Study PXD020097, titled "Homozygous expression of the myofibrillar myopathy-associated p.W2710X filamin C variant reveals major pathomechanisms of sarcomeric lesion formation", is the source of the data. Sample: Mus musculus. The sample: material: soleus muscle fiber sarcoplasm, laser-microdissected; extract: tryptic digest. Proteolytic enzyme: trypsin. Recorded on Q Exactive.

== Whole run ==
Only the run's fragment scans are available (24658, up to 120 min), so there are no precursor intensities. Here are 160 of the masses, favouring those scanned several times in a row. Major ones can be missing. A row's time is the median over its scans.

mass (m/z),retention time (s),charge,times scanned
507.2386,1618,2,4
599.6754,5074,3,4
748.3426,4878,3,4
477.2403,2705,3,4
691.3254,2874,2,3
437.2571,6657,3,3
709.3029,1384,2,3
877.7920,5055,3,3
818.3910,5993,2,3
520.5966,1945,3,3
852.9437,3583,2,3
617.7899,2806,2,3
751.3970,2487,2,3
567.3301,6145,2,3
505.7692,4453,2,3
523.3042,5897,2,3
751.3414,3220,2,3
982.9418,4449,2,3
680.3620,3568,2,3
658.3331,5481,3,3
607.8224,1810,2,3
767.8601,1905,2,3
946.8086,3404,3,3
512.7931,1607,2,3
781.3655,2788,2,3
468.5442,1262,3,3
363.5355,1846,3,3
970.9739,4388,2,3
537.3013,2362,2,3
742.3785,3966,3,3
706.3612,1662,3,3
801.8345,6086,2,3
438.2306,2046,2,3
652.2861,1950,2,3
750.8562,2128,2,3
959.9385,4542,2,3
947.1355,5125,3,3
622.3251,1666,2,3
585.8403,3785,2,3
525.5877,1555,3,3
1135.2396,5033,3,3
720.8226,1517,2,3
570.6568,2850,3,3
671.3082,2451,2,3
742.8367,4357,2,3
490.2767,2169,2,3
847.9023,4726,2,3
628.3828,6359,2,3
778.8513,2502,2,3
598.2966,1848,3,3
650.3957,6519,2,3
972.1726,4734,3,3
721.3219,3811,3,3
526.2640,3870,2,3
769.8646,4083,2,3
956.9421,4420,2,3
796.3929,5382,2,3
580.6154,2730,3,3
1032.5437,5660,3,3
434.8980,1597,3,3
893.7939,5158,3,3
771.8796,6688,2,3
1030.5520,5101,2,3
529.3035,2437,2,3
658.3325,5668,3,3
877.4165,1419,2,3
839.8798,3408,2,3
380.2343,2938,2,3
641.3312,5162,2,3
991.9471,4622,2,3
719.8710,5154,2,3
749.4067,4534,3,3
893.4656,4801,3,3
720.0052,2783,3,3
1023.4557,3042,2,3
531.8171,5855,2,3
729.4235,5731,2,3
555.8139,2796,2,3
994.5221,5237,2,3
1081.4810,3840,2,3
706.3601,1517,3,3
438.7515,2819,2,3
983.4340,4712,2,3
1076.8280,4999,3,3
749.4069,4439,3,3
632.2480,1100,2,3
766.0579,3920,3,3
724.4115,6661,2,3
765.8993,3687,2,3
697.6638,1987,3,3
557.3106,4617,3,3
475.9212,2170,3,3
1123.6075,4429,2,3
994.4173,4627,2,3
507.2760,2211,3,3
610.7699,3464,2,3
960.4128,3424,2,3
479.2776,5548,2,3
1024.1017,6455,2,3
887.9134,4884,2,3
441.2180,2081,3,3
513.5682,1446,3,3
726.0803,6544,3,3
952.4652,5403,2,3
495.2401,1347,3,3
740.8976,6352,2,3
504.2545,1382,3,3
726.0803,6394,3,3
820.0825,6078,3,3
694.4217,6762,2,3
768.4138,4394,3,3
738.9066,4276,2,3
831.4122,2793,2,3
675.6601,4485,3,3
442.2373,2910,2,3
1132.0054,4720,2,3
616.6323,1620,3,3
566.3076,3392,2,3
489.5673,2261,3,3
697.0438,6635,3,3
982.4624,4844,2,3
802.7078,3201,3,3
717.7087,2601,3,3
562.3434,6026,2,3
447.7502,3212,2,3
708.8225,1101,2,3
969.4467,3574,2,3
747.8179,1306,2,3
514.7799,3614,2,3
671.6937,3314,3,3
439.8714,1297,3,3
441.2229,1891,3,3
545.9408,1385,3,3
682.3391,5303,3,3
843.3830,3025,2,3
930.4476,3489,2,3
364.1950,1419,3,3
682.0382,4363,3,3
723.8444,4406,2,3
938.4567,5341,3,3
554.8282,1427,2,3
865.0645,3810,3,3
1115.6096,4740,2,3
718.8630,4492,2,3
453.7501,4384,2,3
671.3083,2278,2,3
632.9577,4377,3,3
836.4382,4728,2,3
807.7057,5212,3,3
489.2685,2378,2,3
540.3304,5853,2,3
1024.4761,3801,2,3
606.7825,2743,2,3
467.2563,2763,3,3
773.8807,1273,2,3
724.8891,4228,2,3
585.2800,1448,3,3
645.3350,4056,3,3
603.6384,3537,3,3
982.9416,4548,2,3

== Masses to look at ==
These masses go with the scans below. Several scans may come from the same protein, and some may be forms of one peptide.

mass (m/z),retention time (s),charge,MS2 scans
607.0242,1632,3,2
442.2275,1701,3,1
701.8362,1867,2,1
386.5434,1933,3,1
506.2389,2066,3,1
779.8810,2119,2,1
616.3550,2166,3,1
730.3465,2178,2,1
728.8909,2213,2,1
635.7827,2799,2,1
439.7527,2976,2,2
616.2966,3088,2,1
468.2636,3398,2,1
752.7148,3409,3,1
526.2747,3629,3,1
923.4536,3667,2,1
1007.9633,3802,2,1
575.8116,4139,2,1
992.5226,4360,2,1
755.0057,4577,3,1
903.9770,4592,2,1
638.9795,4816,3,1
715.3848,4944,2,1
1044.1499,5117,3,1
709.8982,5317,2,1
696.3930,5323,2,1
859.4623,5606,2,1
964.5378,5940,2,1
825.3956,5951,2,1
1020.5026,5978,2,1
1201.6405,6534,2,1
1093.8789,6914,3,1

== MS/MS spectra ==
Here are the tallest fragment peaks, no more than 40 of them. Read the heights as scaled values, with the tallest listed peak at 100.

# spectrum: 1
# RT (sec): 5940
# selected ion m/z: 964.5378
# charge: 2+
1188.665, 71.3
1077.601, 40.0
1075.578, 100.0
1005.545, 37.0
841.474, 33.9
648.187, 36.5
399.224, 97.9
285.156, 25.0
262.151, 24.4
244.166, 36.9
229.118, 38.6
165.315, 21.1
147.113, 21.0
Proposed peptide: VELGIDLLAYGAK(fo)AELPK (very low)
Assignments: 147.113 = y1+, 229.118 = b2+, 244.166 = y2+, 285.156 = GAK(fo) internal, 399.224 = b4+, 841.474 = y8+, 1075.578 = y10+, 1188.665 = y11+

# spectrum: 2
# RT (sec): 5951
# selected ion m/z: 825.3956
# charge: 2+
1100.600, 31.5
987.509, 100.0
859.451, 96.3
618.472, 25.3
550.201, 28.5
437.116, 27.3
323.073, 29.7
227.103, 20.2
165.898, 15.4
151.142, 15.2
Proposed peptide: M(ox)EC(cam)LIADKQNFHK (low)
Assignments: 437.116 = b3+, 550.201 = b4+, 987.509 = y8+, 1100.600 = y9+

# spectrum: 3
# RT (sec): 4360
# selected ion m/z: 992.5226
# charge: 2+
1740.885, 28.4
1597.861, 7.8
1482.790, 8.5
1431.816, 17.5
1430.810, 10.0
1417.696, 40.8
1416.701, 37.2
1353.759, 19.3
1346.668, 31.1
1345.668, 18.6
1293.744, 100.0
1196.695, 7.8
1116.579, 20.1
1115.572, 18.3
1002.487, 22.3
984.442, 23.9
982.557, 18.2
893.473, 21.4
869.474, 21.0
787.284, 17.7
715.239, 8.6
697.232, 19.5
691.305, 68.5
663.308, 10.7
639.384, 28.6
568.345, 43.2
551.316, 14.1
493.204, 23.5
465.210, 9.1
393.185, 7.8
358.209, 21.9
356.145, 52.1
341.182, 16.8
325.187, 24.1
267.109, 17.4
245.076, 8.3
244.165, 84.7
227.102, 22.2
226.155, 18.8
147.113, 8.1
Proposed peptide: (fo)-VAPEEHPTLLTEAPLNPK (high)
Assignments: 147.113 = y1+, 226.155 = y2-H2O+, 227.102 = PE internal, 244.165 = y2+, 267.109 = EH internal, 325.187 = PLN internal, 341.182 = y3-NH3+, 356.145 = PEE internal, 358.209 = y3+, 465.210 = EHPT internal, 493.204 = PEEH internal, 551.316 = y5-NH3+, 568.345 = y5+, 639.384 = y6+, 663.308 = a6+, 691.305 = b6+, 869.474 = y8+, 893.473 = y16++, 982.557 = y9+, 1002.487 = b9+, 1115.572 = b10+, 1116.579 = b10+ isotope, 1196.695 = y11+, 1293.744 = y12+, 1345.668 = b12+, 1416.701 = b13+, 1417.696 = b13+ isotope, 1430.810 = y13+, 1740.885 = b16+

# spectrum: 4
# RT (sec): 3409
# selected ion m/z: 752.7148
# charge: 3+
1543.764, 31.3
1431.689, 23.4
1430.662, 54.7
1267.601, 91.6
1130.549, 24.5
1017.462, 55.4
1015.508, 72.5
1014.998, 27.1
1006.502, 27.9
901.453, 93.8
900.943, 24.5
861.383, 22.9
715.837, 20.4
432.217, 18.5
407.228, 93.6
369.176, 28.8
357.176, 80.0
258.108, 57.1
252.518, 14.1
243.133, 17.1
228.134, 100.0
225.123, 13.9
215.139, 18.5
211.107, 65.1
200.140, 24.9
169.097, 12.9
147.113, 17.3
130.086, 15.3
Proposed peptide: VQEVSAVLYHLDQTEHPYK (very high)
Assignments: 130.086 = y1-NH3+, 147.113 = y1+, 200.140 = a2+, 211.107 = b2-NH3+, 228.134 = b2+, 258.108 = QE internal, 357.176 = b3+, 407.228 = y3+, 715.837 = y11++, 900.943 = y15++, 1014.998 = y17++, 1017.462 = y8+, 1130.549 = y9+, 1267.601 = y10+, 1430.662 = y11+, 1543.764 = y12+

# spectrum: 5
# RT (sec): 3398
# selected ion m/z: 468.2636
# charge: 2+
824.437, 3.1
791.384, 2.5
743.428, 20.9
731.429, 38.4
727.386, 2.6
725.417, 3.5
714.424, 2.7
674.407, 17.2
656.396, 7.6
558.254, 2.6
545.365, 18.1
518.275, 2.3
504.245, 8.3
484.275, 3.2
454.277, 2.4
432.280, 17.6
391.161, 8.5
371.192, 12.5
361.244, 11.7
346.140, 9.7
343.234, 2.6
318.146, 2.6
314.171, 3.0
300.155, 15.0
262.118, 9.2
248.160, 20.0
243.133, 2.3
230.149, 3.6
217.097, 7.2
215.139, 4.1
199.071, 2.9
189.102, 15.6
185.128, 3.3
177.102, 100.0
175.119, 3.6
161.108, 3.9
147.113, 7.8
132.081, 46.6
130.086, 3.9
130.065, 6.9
Proposed peptide: (cam)-FGELALTK (high)
Assignments: 130.086 = y1-NH3+, 147.113 = y1+, 177.102 = a1+, 185.128 = LA internal, 215.139 = LT internal, 230.149 = y2-H2O+, 243.133 = EL internal, 248.160 = y2+, 262.118 = b2+, 300.155 = GEL internal, 314.171 = ELA internal, 343.234 = y3-H2O+, 361.244 = y3+, 371.192 = GELA internal, 391.161 = b3+, 432.280 = y4+, 504.245 = b4+, 545.365 = y5+, 656.396 = y6-H2O+, 674.407 = y6+, 731.429 = y7+

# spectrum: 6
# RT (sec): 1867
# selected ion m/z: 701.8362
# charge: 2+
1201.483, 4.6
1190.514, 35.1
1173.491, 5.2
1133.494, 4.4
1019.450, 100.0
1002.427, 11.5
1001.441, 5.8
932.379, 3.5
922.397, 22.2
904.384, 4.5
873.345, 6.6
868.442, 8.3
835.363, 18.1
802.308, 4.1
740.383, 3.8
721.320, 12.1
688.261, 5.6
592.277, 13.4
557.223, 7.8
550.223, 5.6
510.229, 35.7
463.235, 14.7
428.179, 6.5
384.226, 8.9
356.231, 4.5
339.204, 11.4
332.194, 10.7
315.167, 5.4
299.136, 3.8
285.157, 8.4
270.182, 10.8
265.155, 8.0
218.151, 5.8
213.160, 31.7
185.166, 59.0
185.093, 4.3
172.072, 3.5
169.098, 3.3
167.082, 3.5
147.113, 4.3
Proposed peptide: VLGNPSNEEMNAK (very high)
Assignments: 147.113 = y1+, 167.082 = PS-H2O internal, 172.072 = GN internal, 185.093 = PS internal, 185.166 = a2+, 213.160 = b2+, 218.151 = y2+, 270.182 = b3+, 285.157 = LGN internal, 299.136 = NPS internal, 315.167 = y3-NH3+, 332.194 = y3+, 356.231 = a4+, 384.226 = b4+, 428.179 = PSNE internal, 463.235 = y4+, 510.229 = y9++, 557.223 = PSNEE internal, 592.277 = y5+, 688.261 = PSNEEM internal, 721.320 = y6+, 835.363 = y7+, 904.384 = y8-H2O+, 922.397 = y8+, 1001.441 = y9-H2O+, 1002.427 = y9-NH3+, 1019.450 = y9+, 1133.494 = y10+, 1173.491 = y11-NH3+, 1190.514 = y11+

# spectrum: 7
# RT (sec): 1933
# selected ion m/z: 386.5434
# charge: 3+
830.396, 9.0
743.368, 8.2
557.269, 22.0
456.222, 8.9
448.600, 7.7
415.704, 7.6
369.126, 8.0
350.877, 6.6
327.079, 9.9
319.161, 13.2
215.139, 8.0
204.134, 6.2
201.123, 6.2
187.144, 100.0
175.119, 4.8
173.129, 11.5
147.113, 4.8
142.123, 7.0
Proposed peptide: TILSSVTHN(deam)GK (very high)
Assignments: 147.113 = y1+, 173.129 = LS-CO internal, 187.144 = a2+, 201.123 = LS internal, 204.134 = y2+, 215.139 = b2+, 319.161 = y3+, 415.704 = y8++, 456.222 = y4+, 557.269 = y5+, 743.368 = y7+, 830.396 = y8+

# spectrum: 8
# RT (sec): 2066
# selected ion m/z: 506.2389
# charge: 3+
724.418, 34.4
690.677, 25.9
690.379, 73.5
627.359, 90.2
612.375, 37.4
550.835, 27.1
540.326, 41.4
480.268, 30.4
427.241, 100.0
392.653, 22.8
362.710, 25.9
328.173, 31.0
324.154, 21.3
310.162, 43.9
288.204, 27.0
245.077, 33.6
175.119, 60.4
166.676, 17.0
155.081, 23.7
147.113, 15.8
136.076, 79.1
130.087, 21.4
Proposed peptide: QEYDEAGPSIVH(ox)R (high)
Assignments: 136.076 = immonium Y, 155.081 = GP internal, 175.119 = y1+, 245.077 = DE internal, 310.162 = y2-H2O+, 328.173 = y2+, 362.710 = y6++, 427.241 = y3+, 540.326 = y4+, 627.359 = y5+, 724.418 = y6+

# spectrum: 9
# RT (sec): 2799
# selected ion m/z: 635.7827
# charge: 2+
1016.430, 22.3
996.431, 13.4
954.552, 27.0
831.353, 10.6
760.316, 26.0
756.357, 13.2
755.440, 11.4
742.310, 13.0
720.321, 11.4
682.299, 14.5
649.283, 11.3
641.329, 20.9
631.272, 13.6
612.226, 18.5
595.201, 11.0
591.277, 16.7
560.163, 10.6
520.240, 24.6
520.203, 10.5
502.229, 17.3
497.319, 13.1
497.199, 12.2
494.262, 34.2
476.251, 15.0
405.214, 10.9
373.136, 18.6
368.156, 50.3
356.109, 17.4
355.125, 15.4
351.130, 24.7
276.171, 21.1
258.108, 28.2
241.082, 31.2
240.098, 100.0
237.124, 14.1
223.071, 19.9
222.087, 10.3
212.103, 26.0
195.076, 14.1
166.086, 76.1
Proposed peptide: EQQEDFKEAF (very high)
Assignments: 166.086 = y1+, 237.124 = y2+, 240.098 = b2-H2O+, 241.082 = b2-NH3+, 258.108 = b2+, 276.171 = FK internal, 355.125 = QED-H2O internal, 368.156 = b3-H2O+, 373.136 = QED internal, 405.214 = FKE internal, 476.251 = y4-H2O+, 494.262 = y4+, 497.199 = b4-H2O+, 520.203 = QEDF internal, 520.240 = EDFK internal, 612.226 = b5-H2O+, 641.329 = y5+, 756.357 = y6+, 996.431 = y8-NH3+, 1016.430 = b8-H2O+

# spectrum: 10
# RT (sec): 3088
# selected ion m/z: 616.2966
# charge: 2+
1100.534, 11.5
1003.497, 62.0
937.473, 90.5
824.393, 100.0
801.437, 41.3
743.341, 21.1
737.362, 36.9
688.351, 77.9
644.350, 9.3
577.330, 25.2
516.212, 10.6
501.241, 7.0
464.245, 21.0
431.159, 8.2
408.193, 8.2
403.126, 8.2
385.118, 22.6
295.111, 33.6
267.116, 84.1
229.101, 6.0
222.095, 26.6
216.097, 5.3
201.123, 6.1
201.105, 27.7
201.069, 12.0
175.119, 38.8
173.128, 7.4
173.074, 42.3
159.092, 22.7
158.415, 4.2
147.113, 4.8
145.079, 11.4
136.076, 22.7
Proposed peptide: MYLSC(cam)LTTSR (very high)
Assignments: 136.076 = immonium Y, 173.128 = LS-CO internal, 175.119 = y1+, 201.123 = LS internal, 267.116 = a2+, 295.111 = b2+, 408.193 = b3+, 464.245 = y4+, 577.330 = y5+, 737.362 = y6+, 824.393 = y7+, 937.473 = y8+, 1100.534 = y9+

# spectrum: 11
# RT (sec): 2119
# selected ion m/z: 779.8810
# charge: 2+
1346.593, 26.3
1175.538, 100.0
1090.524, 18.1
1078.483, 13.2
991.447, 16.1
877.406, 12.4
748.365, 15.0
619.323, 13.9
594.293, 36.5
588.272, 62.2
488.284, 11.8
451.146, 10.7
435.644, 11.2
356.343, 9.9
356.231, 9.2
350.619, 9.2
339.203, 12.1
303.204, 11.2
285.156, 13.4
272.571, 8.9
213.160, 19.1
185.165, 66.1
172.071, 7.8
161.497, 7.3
Compared with scan 6, the neutral mass is about 156.09 Da heavier. Recurring here: that scan's b2+. Shifted by that mass: that scan's y1+ to 303.204 (y2+ here), y3+ to 488.284 (y4+ here), y4+ to 619.323 (y5+ here), y5+ to 748.365 (y6+ here), y6+ to 877.406 (y7+ here).
Proposed peptide: VLGNPSNEEMNAK(fo)K (high) / VLGNPSNEEMNAKK(fo) (very low)
Assignments under the best match: 172.071 = GN internal, 185.165 = a2+, 213.160 = b2+, 285.156 = LGN internal, 303.204 = y2+, 356.231 = y3-H2O+, 488.284 = y4+, 588.272 = y10++, 619.323 = y5+, 748.365 = y6+, 877.406 = y7+, 991.447 = y8+, 1078.483 = y9+, 1175.538 = y10+, 1346.593 = y12+

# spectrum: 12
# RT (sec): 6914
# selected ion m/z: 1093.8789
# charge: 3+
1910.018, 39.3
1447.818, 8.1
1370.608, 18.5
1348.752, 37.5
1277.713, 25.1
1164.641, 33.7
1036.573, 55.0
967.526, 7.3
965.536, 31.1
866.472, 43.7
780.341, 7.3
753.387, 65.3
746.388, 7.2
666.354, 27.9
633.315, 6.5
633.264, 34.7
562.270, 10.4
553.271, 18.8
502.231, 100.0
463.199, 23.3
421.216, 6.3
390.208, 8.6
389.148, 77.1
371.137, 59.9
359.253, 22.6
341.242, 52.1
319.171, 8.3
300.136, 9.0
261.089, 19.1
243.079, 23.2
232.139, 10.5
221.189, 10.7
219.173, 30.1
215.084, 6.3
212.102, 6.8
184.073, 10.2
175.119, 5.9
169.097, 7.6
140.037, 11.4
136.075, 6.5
Proposed peptide: (fo)-MTQIMFETFNVPAMYVAIQAVLSLYASGR (high)
Assignments: 136.075 = immonium Y, 169.097 = PA internal, 175.119 = y1+, 232.139 = y2+, 243.079 = b2-H2O+, 261.089 = b2+, 300.136 = PAM internal, 319.171 = y3+, 371.137 = b3-H2O+, 389.148 = b3+, 390.208 = y4+, 463.199 = PAMY internal, 502.231 = b4+, 553.271 = y5+, 562.270 = PAMYV internal, 633.264 = b5+, 666.354 = y6+, 753.387 = y7+, 780.341 = b6+, 866.472 = y8+, 965.536 = y9+, 1036.573 = y10+, 1164.641 = y11+, 1277.713 = y12+, 1348.752 = y13+, 1370.608 = b11+, 1447.818 = y14+, 1910.018 = y18+

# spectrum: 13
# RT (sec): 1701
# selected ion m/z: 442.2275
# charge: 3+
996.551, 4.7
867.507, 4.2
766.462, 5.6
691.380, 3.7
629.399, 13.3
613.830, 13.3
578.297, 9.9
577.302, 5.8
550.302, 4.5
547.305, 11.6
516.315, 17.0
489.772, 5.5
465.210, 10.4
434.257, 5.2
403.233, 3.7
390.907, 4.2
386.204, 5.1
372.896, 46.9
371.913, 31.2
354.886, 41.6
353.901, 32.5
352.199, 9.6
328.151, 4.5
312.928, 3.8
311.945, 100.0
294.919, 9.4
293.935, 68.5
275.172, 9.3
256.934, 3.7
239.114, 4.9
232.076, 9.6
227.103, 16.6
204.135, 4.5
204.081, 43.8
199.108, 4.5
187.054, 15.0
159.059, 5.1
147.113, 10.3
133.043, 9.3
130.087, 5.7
Proposed peptide: C(cam)APETHLIQAGK (very high)
Assignments: 130.087 = y1-NH3+, 133.043 = a1+, 147.113 = y1+, 204.081 = a2+, 204.135 = y2+, 232.076 = b2+, 275.172 = y3+, 328.151 = PET internal, 352.199 = THL internal, 386.204 = y4-NH3+, 403.233 = y4+, 434.257 = y8++, 465.210 = PETH internal, 489.772 = y9-H2O++, 516.315 = y5+, 547.305 = y10++, 578.297 = PETHL internal, 629.399 = y6+, 691.380 = PETHLI internal, 766.462 = y7+, 867.507 = y8+, 996.551 = y9+

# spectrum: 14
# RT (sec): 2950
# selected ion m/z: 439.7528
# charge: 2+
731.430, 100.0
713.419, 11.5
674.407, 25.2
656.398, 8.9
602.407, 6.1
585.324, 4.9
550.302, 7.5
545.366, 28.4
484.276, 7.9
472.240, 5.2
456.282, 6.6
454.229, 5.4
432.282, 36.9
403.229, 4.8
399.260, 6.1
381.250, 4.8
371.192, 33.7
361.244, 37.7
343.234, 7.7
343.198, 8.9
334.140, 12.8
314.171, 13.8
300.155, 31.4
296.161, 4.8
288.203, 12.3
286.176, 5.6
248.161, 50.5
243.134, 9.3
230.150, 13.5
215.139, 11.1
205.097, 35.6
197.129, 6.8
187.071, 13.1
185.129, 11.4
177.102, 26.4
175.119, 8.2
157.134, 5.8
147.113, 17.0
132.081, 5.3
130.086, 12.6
Compared with scan 5, this peptide measures about 57.02 Da lighter. Shared peaks include that scan's y1+, y2+, y3+, y4+, y5+, y6+ and y7+. Shifted by that mass: scan 5's b2+ to 205.097, b3+ to 334.140.
Proposed peptide: FGELALTK (very high)
Assignments: 130.086 = y1-NH3+, 147.113 = y1+, 157.134 = LA-CO internal, 177.102 = a2+, 185.129 = LA internal, 187.071 = GE internal, 197.129 = LT-H2O internal, 205.097 = b2+, 215.139 = LT internal, 230.150 = y2-H2O+, 243.134 = EL internal, 248.161 = y2+, 286.176 = ALT internal, 296.161 = ELA-H2O internal, 300.155 = GEL internal, 314.171 = ELA internal, 334.140 = b3+, 343.234 = y3-H2O+, 361.244 = y3+, 371.192 = GELA internal, 399.260 = LALT internal, 432.282 = y4+, 545.366 = y5+, 656.398 = y6-H2O+, 674.407 = y6+, 713.419 = y7-H2O+, 731.430 = y7+

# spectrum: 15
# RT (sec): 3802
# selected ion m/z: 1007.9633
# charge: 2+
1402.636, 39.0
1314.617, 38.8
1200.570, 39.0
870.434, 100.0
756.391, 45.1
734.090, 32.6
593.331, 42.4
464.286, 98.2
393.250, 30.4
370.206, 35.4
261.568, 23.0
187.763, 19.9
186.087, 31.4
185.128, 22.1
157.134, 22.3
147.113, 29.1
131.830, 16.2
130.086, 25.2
Proposed peptide: LAGQEDSNGC(cam)INYEAFVK (very high)
Assignments: 130.086 = y1-NH3+, 147.113 = y1+, 157.134 = a2+, 185.128 = b2+, 186.087 = GQ internal, 370.206 = b4+, 393.250 = y3+, 464.286 = y4+, 593.331 = y5+, 756.391 = y6+, 870.434 = y7+, 1200.570 = y10+, 1314.617 = y11+

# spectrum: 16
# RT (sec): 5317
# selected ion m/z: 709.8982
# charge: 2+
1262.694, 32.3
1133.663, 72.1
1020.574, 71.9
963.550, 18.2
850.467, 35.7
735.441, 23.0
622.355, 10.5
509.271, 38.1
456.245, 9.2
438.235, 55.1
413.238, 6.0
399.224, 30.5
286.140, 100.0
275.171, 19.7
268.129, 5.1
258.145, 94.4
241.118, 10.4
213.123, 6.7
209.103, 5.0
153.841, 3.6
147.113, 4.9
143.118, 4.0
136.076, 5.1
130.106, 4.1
Proposed peptide: (cam)-VELGIDLLAYGAK (moderate)
Assignments: 136.076 = immonium Y, 147.113 = y1+, 258.145 = a2+, 268.129 = b2-H2O+, 275.171 = y3+, 286.140 = b2+, 399.224 = b3+, 413.238 = ELGI internal, 438.235 = y4+, 456.245 = b4+, 509.271 = y5+, 622.355 = y6+, 735.441 = y7+, 850.467 = y8+, 963.550 = y9+, 1020.574 = y10+, 1133.663 = y11+, 1262.694 = y12+

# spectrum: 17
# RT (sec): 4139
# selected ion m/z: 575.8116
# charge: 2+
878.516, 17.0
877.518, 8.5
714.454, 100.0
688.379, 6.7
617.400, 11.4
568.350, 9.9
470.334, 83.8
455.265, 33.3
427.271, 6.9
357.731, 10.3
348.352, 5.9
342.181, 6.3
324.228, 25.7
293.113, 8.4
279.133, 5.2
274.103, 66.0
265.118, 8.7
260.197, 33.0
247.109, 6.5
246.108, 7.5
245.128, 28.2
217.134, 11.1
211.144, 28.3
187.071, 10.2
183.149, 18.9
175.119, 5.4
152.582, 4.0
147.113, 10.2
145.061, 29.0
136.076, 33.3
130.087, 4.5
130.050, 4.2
Proposed peptide: SGEYPFPLIK (very high)
Assignments: 130.087 = y1-NH3+, 136.076 = immonium Y, 145.061 = b2+, 147.113 = y1+, 183.149 = PL-CO internal, 187.071 = GE internal, 211.144 = PL internal, 217.134 = PF-CO internal, 245.128 = PF internal, 246.108 = a3+, 260.197 = y2+, 265.118 = EY-CO internal, 274.103 = b3+, 293.113 = EY internal, 324.228 = PLI internal, 342.181 = PFP internal, 357.731 = y6++, 455.265 = PFPL internal, 470.334 = y4+, 568.350 = PFPLI internal, 617.400 = y5+, 714.454 = y6+, 877.518 = y7+

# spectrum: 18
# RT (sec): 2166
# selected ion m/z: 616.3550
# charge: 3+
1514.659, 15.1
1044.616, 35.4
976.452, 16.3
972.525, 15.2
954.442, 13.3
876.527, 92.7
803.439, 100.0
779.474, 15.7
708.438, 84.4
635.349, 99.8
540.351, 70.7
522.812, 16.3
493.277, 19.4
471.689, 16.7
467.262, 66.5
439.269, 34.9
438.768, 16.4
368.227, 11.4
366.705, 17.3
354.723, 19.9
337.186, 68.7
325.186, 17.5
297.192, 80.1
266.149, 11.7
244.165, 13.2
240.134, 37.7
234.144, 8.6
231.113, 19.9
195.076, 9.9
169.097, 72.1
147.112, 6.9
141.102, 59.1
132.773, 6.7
Proposed peptide: (fo)-KPAAAPAPAPAPAPAPAKPK (moderate)
Assignments: 141.102 = PA-CO internal, 147.112 = y1+, 169.097 = PA internal, 240.134 = PAA internal, 244.165 = y2+, 266.149 = PAP internal, 297.192 = a3+, 325.186 = b3+, 337.186 = APAP internal, 354.723 = y7++, 366.705 = b8++, 368.227 = APAK internal, 438.768 = y9++, 467.262 = b5+, 522.812 = y11++, 540.351 = y5+, 635.349 = b7+, 708.438 = y7+, 779.474 = y8+, 803.439 = b9+, 876.527 = y9+, 1044.616 = y11+

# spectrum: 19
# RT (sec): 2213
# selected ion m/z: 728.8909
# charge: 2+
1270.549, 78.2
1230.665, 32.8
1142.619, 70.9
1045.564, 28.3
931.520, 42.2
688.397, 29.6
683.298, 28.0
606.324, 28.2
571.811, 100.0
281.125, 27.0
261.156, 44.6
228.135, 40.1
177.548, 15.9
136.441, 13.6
Proposed peptide: INSPNSK(fo)VNTLNK (high)
Assignments: 228.135 = b2+, 261.156 = y2+, 571.811 = y10++, 606.324 = y11-H2O++, 688.397 = y6+, 931.520 = y8+, 1045.564 = y9+, 1142.619 = y10+

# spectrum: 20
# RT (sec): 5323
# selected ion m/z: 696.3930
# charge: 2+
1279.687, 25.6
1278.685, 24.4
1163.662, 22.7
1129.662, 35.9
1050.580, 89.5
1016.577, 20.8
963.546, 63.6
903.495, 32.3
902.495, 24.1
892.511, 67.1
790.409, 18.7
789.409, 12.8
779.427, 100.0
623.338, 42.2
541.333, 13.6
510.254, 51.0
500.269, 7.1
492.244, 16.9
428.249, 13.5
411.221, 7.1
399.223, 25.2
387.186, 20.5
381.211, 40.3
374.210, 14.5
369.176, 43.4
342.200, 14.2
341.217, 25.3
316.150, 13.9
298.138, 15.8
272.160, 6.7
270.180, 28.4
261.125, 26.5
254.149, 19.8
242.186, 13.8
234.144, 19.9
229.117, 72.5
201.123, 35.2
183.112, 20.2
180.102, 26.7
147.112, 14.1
Proposed peptide: IDLSAIK(fo)IEFSK (high)
Assignments: 147.112 = y1+, 201.123 = a2+, 229.117 = b2+, 234.144 = y2+, 242.186 = IK(fo)-CO internal, 254.149 = LSA-H2O internal, 270.180 = IK(fo) internal, 272.160 = LSA internal, 298.138 = DLS-H2O internal, 316.150 = DLS internal, 341.217 = AIK(fo) internal, 342.200 = b3+, 381.211 = y3+, 387.186 = DLSA internal, 399.223 = K(fo)IE internal, 411.221 = b4-H2O+, 428.249 = SAIK(fo) internal, 492.244 = y4-H2O+, 500.269 = b5+, 510.254 = y4+, 623.338 = y5+, 779.427 = y6+, 892.511 = y7+, 963.546 = y8+, 1050.580 = y9+, 1163.662 = y10+, 1278.685 = y11+, 1279.687 = y11+ isotope

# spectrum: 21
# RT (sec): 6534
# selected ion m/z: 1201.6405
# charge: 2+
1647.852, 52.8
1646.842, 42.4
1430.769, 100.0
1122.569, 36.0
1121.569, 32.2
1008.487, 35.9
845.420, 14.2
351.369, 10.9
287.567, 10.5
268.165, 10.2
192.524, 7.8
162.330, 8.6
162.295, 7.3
Proposed peptide: FDLGPLLSEPLVLYNQNLSNR (high)
Assignments: 268.165 = LGP internal, 845.420 = y7+, 1008.487 = y8+, 1121.569 = y9+, 1122.569 = y9+ isotope, 1430.769 = y12+, 1646.842 = y14+, 1647.852 = y14+ isotope

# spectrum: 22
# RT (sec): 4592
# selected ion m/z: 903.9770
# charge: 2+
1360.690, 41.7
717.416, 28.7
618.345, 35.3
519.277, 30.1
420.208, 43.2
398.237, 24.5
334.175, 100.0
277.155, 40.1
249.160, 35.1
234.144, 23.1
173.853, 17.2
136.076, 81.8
Proposed peptide: YLGLTEDQGLVVVDASK (very high)
Assignments: 136.076 = immonium Y, 234.144 = y2+, 249.160 = a2+, 277.155 = b2+, 334.175 = b3+, 398.237 = QGLV internal, 420.208 = y4+, 519.277 = y5+, 618.345 = y6+, 717.416 = y7+, 1360.690 = y13+

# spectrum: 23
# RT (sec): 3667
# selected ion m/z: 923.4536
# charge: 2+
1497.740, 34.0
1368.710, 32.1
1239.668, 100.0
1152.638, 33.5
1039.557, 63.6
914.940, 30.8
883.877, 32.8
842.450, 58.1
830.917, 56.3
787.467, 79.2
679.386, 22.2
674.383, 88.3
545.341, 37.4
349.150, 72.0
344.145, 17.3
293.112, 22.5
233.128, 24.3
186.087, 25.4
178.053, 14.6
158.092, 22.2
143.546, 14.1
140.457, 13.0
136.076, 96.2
Proposed peptide: NAYEESLDHLETLRR (very high)
Assignments: 136.076 = immonium Y, 158.092 = a2+, 186.087 = b2+, 293.112 = YE internal, 349.150 = b3+, 545.341 = y4+, 674.383 = y5+, 787.467 = y6+, 830.917 = y13++, 914.940 = prec-NH3++, 1039.557 = y8+, 1152.638 = y9+, 1239.668 = y10+, 1368.710 = y11+, 1497.740 = y12+

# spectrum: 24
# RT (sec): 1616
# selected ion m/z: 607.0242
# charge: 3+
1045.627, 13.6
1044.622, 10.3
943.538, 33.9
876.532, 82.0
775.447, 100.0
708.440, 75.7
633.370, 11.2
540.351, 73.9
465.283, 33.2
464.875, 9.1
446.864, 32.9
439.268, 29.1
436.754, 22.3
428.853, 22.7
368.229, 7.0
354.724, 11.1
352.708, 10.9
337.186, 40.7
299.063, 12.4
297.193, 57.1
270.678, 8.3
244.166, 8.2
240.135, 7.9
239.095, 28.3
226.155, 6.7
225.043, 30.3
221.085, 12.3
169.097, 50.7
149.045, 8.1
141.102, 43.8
Proposed peptide: KPAAAPAPAPAPAPAPAKPK (very high)
Assignments: 141.102 = PA-CO internal, 169.097 = PA internal, 226.155 = b2+, 240.135 = PAA internal, 244.166 = y2+, 270.678 = y5++, 297.193 = b3+, 337.186 = APAP internal, 352.708 = b8++, 354.724 = y7++, 368.229 = b4+, 436.754 = b10++, 439.268 = b5+, 465.283 = PAPAK internal, 540.351 = y5+, 708.440 = y7+, 775.447 = b9+, 876.532 = y9+, 943.538 = b11+, 1044.622 = y11+

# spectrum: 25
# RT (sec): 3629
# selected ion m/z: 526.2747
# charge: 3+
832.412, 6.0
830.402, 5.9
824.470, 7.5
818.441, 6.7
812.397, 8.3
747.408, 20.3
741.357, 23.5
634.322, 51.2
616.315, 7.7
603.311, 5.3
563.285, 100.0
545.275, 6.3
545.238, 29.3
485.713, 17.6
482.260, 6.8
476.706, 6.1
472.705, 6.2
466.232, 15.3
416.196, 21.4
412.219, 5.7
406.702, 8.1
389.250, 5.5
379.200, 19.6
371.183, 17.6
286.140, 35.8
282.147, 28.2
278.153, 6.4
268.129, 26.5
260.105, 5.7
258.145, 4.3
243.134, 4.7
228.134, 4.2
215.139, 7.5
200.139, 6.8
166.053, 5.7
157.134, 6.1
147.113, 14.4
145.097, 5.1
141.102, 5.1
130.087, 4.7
Proposed peptide: MQK(fo)EITALAPSTMK (high)
Assignments: 130.087 = y1-NH3+, 147.113 = y1+, 215.139 = IT internal, 243.134 = EI internal, 258.145 = K(fo)E-CO internal, 260.105 = b2+, 268.129 = K(fo)E-H2O internal, 278.153 = y2+, 282.147 = y5++, 286.140 = K(fo)E internal, 371.183 = b6-H2O++, 379.200 = y3+, 406.702 = b7-H2O++, 416.196 = b3+, 466.232 = y4+, 545.238 = b4+, 545.275 = y5-H2O+, 563.285 = y5+, 616.315 = y6-H2O+, 634.322 = y6+, 741.357 = b6-H2O+, 747.408 = y7+, 812.397 = b7-H2O+, 818.441 = y8+, 830.402 = b7+

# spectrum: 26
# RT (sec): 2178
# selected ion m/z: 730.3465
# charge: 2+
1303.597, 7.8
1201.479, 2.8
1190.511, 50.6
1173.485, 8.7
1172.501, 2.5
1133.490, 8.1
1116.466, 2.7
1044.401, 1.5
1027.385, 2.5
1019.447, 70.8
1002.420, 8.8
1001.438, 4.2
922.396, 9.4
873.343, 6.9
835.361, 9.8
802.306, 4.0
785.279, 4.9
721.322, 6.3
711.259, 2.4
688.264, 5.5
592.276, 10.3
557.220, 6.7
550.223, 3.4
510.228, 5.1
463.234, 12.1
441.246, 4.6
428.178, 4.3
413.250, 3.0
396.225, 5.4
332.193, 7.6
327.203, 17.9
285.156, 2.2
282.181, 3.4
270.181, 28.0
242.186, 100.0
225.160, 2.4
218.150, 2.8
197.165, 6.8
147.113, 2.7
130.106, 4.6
Relative to scan 6, this peptide measures about 57.02 Da heavier. The peaks in common include that scan's y5+, y6+, y7+, y8+, y9+, y9++, y10+ and y11+. Moved by the same mass: that scan's b2+ to 270.181, b3+ to 327.203, b4+ to 441.246.
Proposed peptide: (cam)-VLGNPSNEEMNAK (moderate)
Assignments: 147.113 = y1+, 218.150 = y2+, 242.186 = a2+, 270.181 = b2+, 285.156 = LGN internal, 327.203 = b3+, 332.193 = y3+, 413.250 = a4+, 428.178 = PSNE internal, 441.246 = b4+, 463.234 = y4+, 510.228 = y9++, 557.220 = PSNEE internal, 592.276 = y5+, 688.264 = PSNEEM internal, 721.322 = y6+, 835.361 = y7+, 922.396 = y8+, 1001.438 = y9-H2O+, 1002.420 = y9-NH3+, 1019.447 = y9+, 1116.466 = y10-NH3+, 1133.490 = y10+, 1172.501 = y11-H2O+, 1173.485 = y11-NH3+, 1190.511 = y11+, 1303.597 = y12+

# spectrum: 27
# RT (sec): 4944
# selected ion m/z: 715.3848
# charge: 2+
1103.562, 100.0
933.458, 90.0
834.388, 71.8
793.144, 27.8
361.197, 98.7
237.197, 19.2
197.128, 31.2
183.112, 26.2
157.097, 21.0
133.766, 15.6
Proposed peptide: VGAVGLVWATDWR (high)
Assignments: 157.097 = b2+, 361.197 = y2+, 834.388 = y6+, 933.458 = y7+, 1103.562 = y9+

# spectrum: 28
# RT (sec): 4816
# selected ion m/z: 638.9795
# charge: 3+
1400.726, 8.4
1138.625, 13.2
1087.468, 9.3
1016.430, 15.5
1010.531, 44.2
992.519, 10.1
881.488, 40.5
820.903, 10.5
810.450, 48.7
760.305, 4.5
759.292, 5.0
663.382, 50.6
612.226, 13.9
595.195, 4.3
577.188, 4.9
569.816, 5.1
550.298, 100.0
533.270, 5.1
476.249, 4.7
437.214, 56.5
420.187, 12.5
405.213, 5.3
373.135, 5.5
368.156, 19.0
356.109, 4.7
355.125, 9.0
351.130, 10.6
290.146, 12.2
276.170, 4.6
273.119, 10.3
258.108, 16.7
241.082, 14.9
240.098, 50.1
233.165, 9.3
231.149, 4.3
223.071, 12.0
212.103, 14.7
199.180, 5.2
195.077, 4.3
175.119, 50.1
Relative to scan 9, this peptide measures about 644.37 Da heavier. Shared peaks include scan 9's b2+. Shifted by that mass: that scan's y1+ to 810.450 (y6+ here), y2+ to 881.488 (y7+ here), y4+ to 1138.625 (y9+ here), y6+ to 1400.726 (y11+ here).
Proposed peptide: EQQEDFKEAFLLFDR (very high)
Assignments: 175.119 = y1+, 240.098 = b2-H2O+, 241.082 = b2-NH3+, 258.108 = b2+, 273.119 = y2-NH3+, 276.170 = FK internal, 290.146 = y2+, 355.125 = QED-H2O internal, 368.156 = b3-H2O+, 373.135 = QED internal, 405.213 = FKE internal, 420.187 = y3-NH3+, 437.214 = y3+, 476.249 = FKEA internal, 533.270 = y4-NH3+, 550.298 = y4+, 569.816 = y9++, 612.226 = b5-H2O+, 663.382 = y5+, 759.292 = b6-H2O+, 810.450 = y6+, 820.903 = y13-NH3++, 881.488 = y7+, 992.519 = y8-H2O+, 1010.531 = y8+, 1016.430 = b8-H2O+, 1087.468 = b9-H2O+, 1138.625 = y9+, 1400.726 = y11+

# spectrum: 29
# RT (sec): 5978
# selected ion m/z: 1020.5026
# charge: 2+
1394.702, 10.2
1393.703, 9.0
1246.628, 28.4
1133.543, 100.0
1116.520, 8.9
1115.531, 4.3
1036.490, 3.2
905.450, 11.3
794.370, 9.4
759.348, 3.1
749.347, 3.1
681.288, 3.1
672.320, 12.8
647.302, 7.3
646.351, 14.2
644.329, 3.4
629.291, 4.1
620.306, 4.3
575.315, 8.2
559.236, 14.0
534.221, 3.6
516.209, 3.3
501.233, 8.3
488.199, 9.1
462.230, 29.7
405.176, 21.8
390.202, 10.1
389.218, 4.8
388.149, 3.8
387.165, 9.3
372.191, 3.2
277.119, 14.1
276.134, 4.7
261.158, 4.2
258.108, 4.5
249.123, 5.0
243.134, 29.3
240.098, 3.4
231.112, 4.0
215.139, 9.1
Proposed peptide: IEFEQFLPMMQAISNNK (very high)
Assignments: 215.139 = a2+, 240.098 = EQ-H2O internal, 243.134 = b2+, 249.123 = EF-CO internal, 258.108 = EQ internal, 261.158 = y2+, 276.134 = QF internal, 277.119 = EF internal, 372.191 = b3-H2O+, 387.165 = FEQ-H2O internal, 389.218 = QFL internal, 390.202 = b3+, 405.176 = FEQ internal, 462.230 = y4+, 488.199 = PMMQ internal, 501.233 = b4-H2O+, 534.221 = EFEQ internal, 559.236 = PMMQA internal, 575.315 = y5+, 629.291 = b5-H2O+, 646.351 = y6+, 647.302 = b5+, 672.320 = PMMQAI internal, 794.370 = b6+, 905.450 = y8+, 1036.490 = y9+, 1115.531 = y10-H2O+, 1116.520 = y10-NH3+, 1133.543 = y10+, 1246.628 = y11+, 1393.703 = y12+, 1394.702 = y12+ isotope

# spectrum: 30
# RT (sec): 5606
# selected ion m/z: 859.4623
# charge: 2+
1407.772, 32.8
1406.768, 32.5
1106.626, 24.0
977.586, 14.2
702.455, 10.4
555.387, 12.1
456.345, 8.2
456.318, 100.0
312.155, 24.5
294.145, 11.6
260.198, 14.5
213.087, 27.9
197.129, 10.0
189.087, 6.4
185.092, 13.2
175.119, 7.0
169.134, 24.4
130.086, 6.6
Proposed peptide: DPVGGSVEFQFVPVLK (very high)
Assignments: 130.086 = y1-NH3+, 169.134 = PV-CO internal, 185.092 = a2+, 197.129 = PV internal, 213.087 = b2+, 260.198 = y2+, 294.145 = b3-H2O+, 312.155 = b3+, 456.318 = y4+, 555.387 = y5+, 702.455 = y6+, 977.586 = y8+, 1106.626 = y9+, 1406.768 = y13+, 1407.772 = y13+ isotope

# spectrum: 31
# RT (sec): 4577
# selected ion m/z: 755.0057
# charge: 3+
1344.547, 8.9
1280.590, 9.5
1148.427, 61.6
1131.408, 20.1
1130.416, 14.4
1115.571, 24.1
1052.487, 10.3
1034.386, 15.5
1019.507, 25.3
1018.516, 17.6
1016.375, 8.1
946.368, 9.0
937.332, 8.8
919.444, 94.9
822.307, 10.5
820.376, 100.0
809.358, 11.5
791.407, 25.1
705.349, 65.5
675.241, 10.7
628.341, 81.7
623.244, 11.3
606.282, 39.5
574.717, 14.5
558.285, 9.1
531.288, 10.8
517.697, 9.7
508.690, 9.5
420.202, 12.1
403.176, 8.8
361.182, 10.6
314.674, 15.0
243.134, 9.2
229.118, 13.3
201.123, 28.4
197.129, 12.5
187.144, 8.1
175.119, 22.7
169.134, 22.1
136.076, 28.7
Proposed peptide: NPDFHGYDSDPVVDVWNMR (high)
Assignments: 136.076 = immonium Y, 169.134 = PV-CO internal, 175.119 = y1+, 197.129 = PV internal, 403.176 = y3-NH3+, 420.202 = y3+, 508.690 = b9-NH3++, 558.285 = y9++, 574.717 = b10++, 606.282 = y4+, 623.244 = b11++, 705.349 = y5+, 820.376 = y6+, 919.444 = y7+, 946.368 = b8+, 1016.375 = b9-NH3+, 1018.516 = y8+, 1115.571 = y9+, 1130.416 = b10-H2O+, 1131.408 = b10-NH3+, 1148.427 = b10+, 1344.547 = b12+

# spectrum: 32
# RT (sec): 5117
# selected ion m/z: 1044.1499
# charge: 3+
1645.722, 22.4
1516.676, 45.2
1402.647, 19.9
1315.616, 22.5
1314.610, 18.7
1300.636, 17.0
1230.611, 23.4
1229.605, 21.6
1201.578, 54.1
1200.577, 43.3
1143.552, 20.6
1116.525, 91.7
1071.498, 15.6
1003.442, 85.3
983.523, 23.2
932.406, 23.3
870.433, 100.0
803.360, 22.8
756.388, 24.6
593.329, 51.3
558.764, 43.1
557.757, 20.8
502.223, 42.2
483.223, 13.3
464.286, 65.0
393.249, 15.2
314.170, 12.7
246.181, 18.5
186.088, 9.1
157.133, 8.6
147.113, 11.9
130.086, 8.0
Proposed peptide: (cam)-MKEEEVEALLAGQEDSNGC(cam)INYEAFVK (very low) / MKE(cam)EEVEALLAGQEDSNGC(cam)INYEAFVK (very low) / MKEE(cam)EVEALLAGQEDSNGC(cam)INYEAFVK (very low) / MKEEE(cam)VEALLAGQEDSNGC(cam)INYEAFVK (very low)
Assignments under the best match: 130.086 = y1-NH3+, 147.113 = y1+, 186.088 = GQ internal, 246.181 = y2+, 314.170 = EAL internal, 393.249 = y3+, 464.286 = y4+, 502.223 = b8++, 558.764 = b9++, 593.329 = y5+, 756.388 = y6+, 803.360 = b6+, 870.433 = y7+, 932.406 = b7+, 983.523 = y8+, 1003.442 = b8+, 1116.525 = b9+, 1143.552 = y9+, 1200.577 = y10+, 1201.578 = y10+ isotope, 1229.605 = b10+, 1230.611 = b10+ isotope, 1300.636 = b11+, 1314.610 = y11+, 1315.616 = y11+ isotope, 1516.676 = y13+, 1645.722 = y14+

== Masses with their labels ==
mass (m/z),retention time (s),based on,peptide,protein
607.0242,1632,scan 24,KPAAAPAPAPAPAPAPAKPK,Myl1
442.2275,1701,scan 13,C(cam)APETHLIQAGK,Ryr1
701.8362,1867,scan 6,VLGNPSNEEMNAK,Myl1
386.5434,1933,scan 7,TILSSVTHN(deam)GK,Ryr1 (or a close relative)
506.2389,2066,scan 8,QEYDEAGPSIVH(ox)R,Acta1 (or a close relative)
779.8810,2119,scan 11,VLGNPSNEEMNAK(fo)K (site uncertain),Myl1
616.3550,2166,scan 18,(fo)-KPAAAPAPAPAPAPAPAKPK (uncertain),"Myl1, if the peptide is right"
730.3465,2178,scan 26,(cam)-VLGNPSNEEMNAK (uncertain),"Myl1, if the peptide is right"
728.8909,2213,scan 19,INSPNSK(fo)VNTLNK,Hadha
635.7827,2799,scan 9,EQQEDFKEAF,Myl1
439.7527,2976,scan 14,FGELALTK,Hadha
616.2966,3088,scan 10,MYLSC(cam)LTTSR,Ryr1
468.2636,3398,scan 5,(cam)-FGELALTK,Hadha
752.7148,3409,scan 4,VQEVSAVLYHLDQTEHPYK,Ryr1
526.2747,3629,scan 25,MQK(fo)EITALAPSTMK,Acta1 (or a close relative)
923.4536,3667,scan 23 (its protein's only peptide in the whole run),NAYEESLDHLETLRR,Myh8 (rests on one peptide)
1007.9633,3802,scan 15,LAGQEDSNGC(cam)INYEAFVK,Myl1
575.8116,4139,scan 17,SGEYPFPLIK,Acadm
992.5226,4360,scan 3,(fo)-VAPEEHPTLLTEAPLNPK,Acta1 (or a close relative)
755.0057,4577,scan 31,NPDFHGYDSDPVVDVWNMR,Ndufb11
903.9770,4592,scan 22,YLGLTEDQGLVVVDASK,Ryr1
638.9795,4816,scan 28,EQQEDFKEAFLLFDR,Myl1
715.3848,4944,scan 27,VGAVGLVWATDWR,Uqcr11
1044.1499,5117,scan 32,(cam)-MKEEEVEALLAGQEDSNGC(cam)INYEAFVK (only a guess),"Myl1, if the peptide is right"
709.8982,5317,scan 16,(cam)-VELGIDLLAYGAK (uncertain),"Myoz1, if the peptide is right"
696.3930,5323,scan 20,IDLSAIK(fo)IEFSK,Myl1
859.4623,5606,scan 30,DPVGGSVEFQFVPVLK,Ryr1 (or a close relative)
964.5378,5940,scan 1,VELGIDLLAYGAK(fo)AELPK (only a guess),"Myoz1, if the peptide is right"
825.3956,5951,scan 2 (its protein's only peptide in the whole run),M(ox)EC(cam)LIADKQNFHK (uncertain),"Xirp2, if the peptide is right (rests on one peptide)"
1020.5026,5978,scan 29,IEFEQFLPMMQAISNNK,Myl1
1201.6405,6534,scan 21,FDLGPLLSEPLVLYNQNLSNR,Myoz1
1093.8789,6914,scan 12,(fo)-MTQIMFETFNVPAMYVAIQAVLSLYASGR,Acta1 (or a close relative)

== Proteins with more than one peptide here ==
- Scans 3, 8, 12 and 25: 4 peptides of Actin, alpha skeletal muscle (Acta1, P68134). These scans cover residues 98-115, 121-149, 315-328 and 362-374 of its 377 residues. Each could also come from a close relative.
- Scans 4, 7, 10, 13, 22 and 30: 6 peptides of Ryanodine receptor 1 (Ryr1, E9PZQ0). These scans cover residues 117-126, 291-307, 1830-1845, 2437-2448, 3597-3615 and 4823-4833 of its 5035 residues. 2 of the peptides could also come from a close relative.
- Scans 5, 14 and 19: 2 peptides of Trifunctional enzyme subunit alpha, mitochondrial (Hadha, Q8BMS1). These scans cover residues 54-66 and 327-334 of its 763 residues.
- Scans 6, 9, 11, 15, 20, 24, 28 and 29: 8 peptides of Myosin light chain 1/3, skeletal muscle isoform (Myl1, P05977). These scans cover residues 9-28, 32-58, 88-118 and 166-183 of its 188 residues. Scans 18, 26 and 32 may belong here too.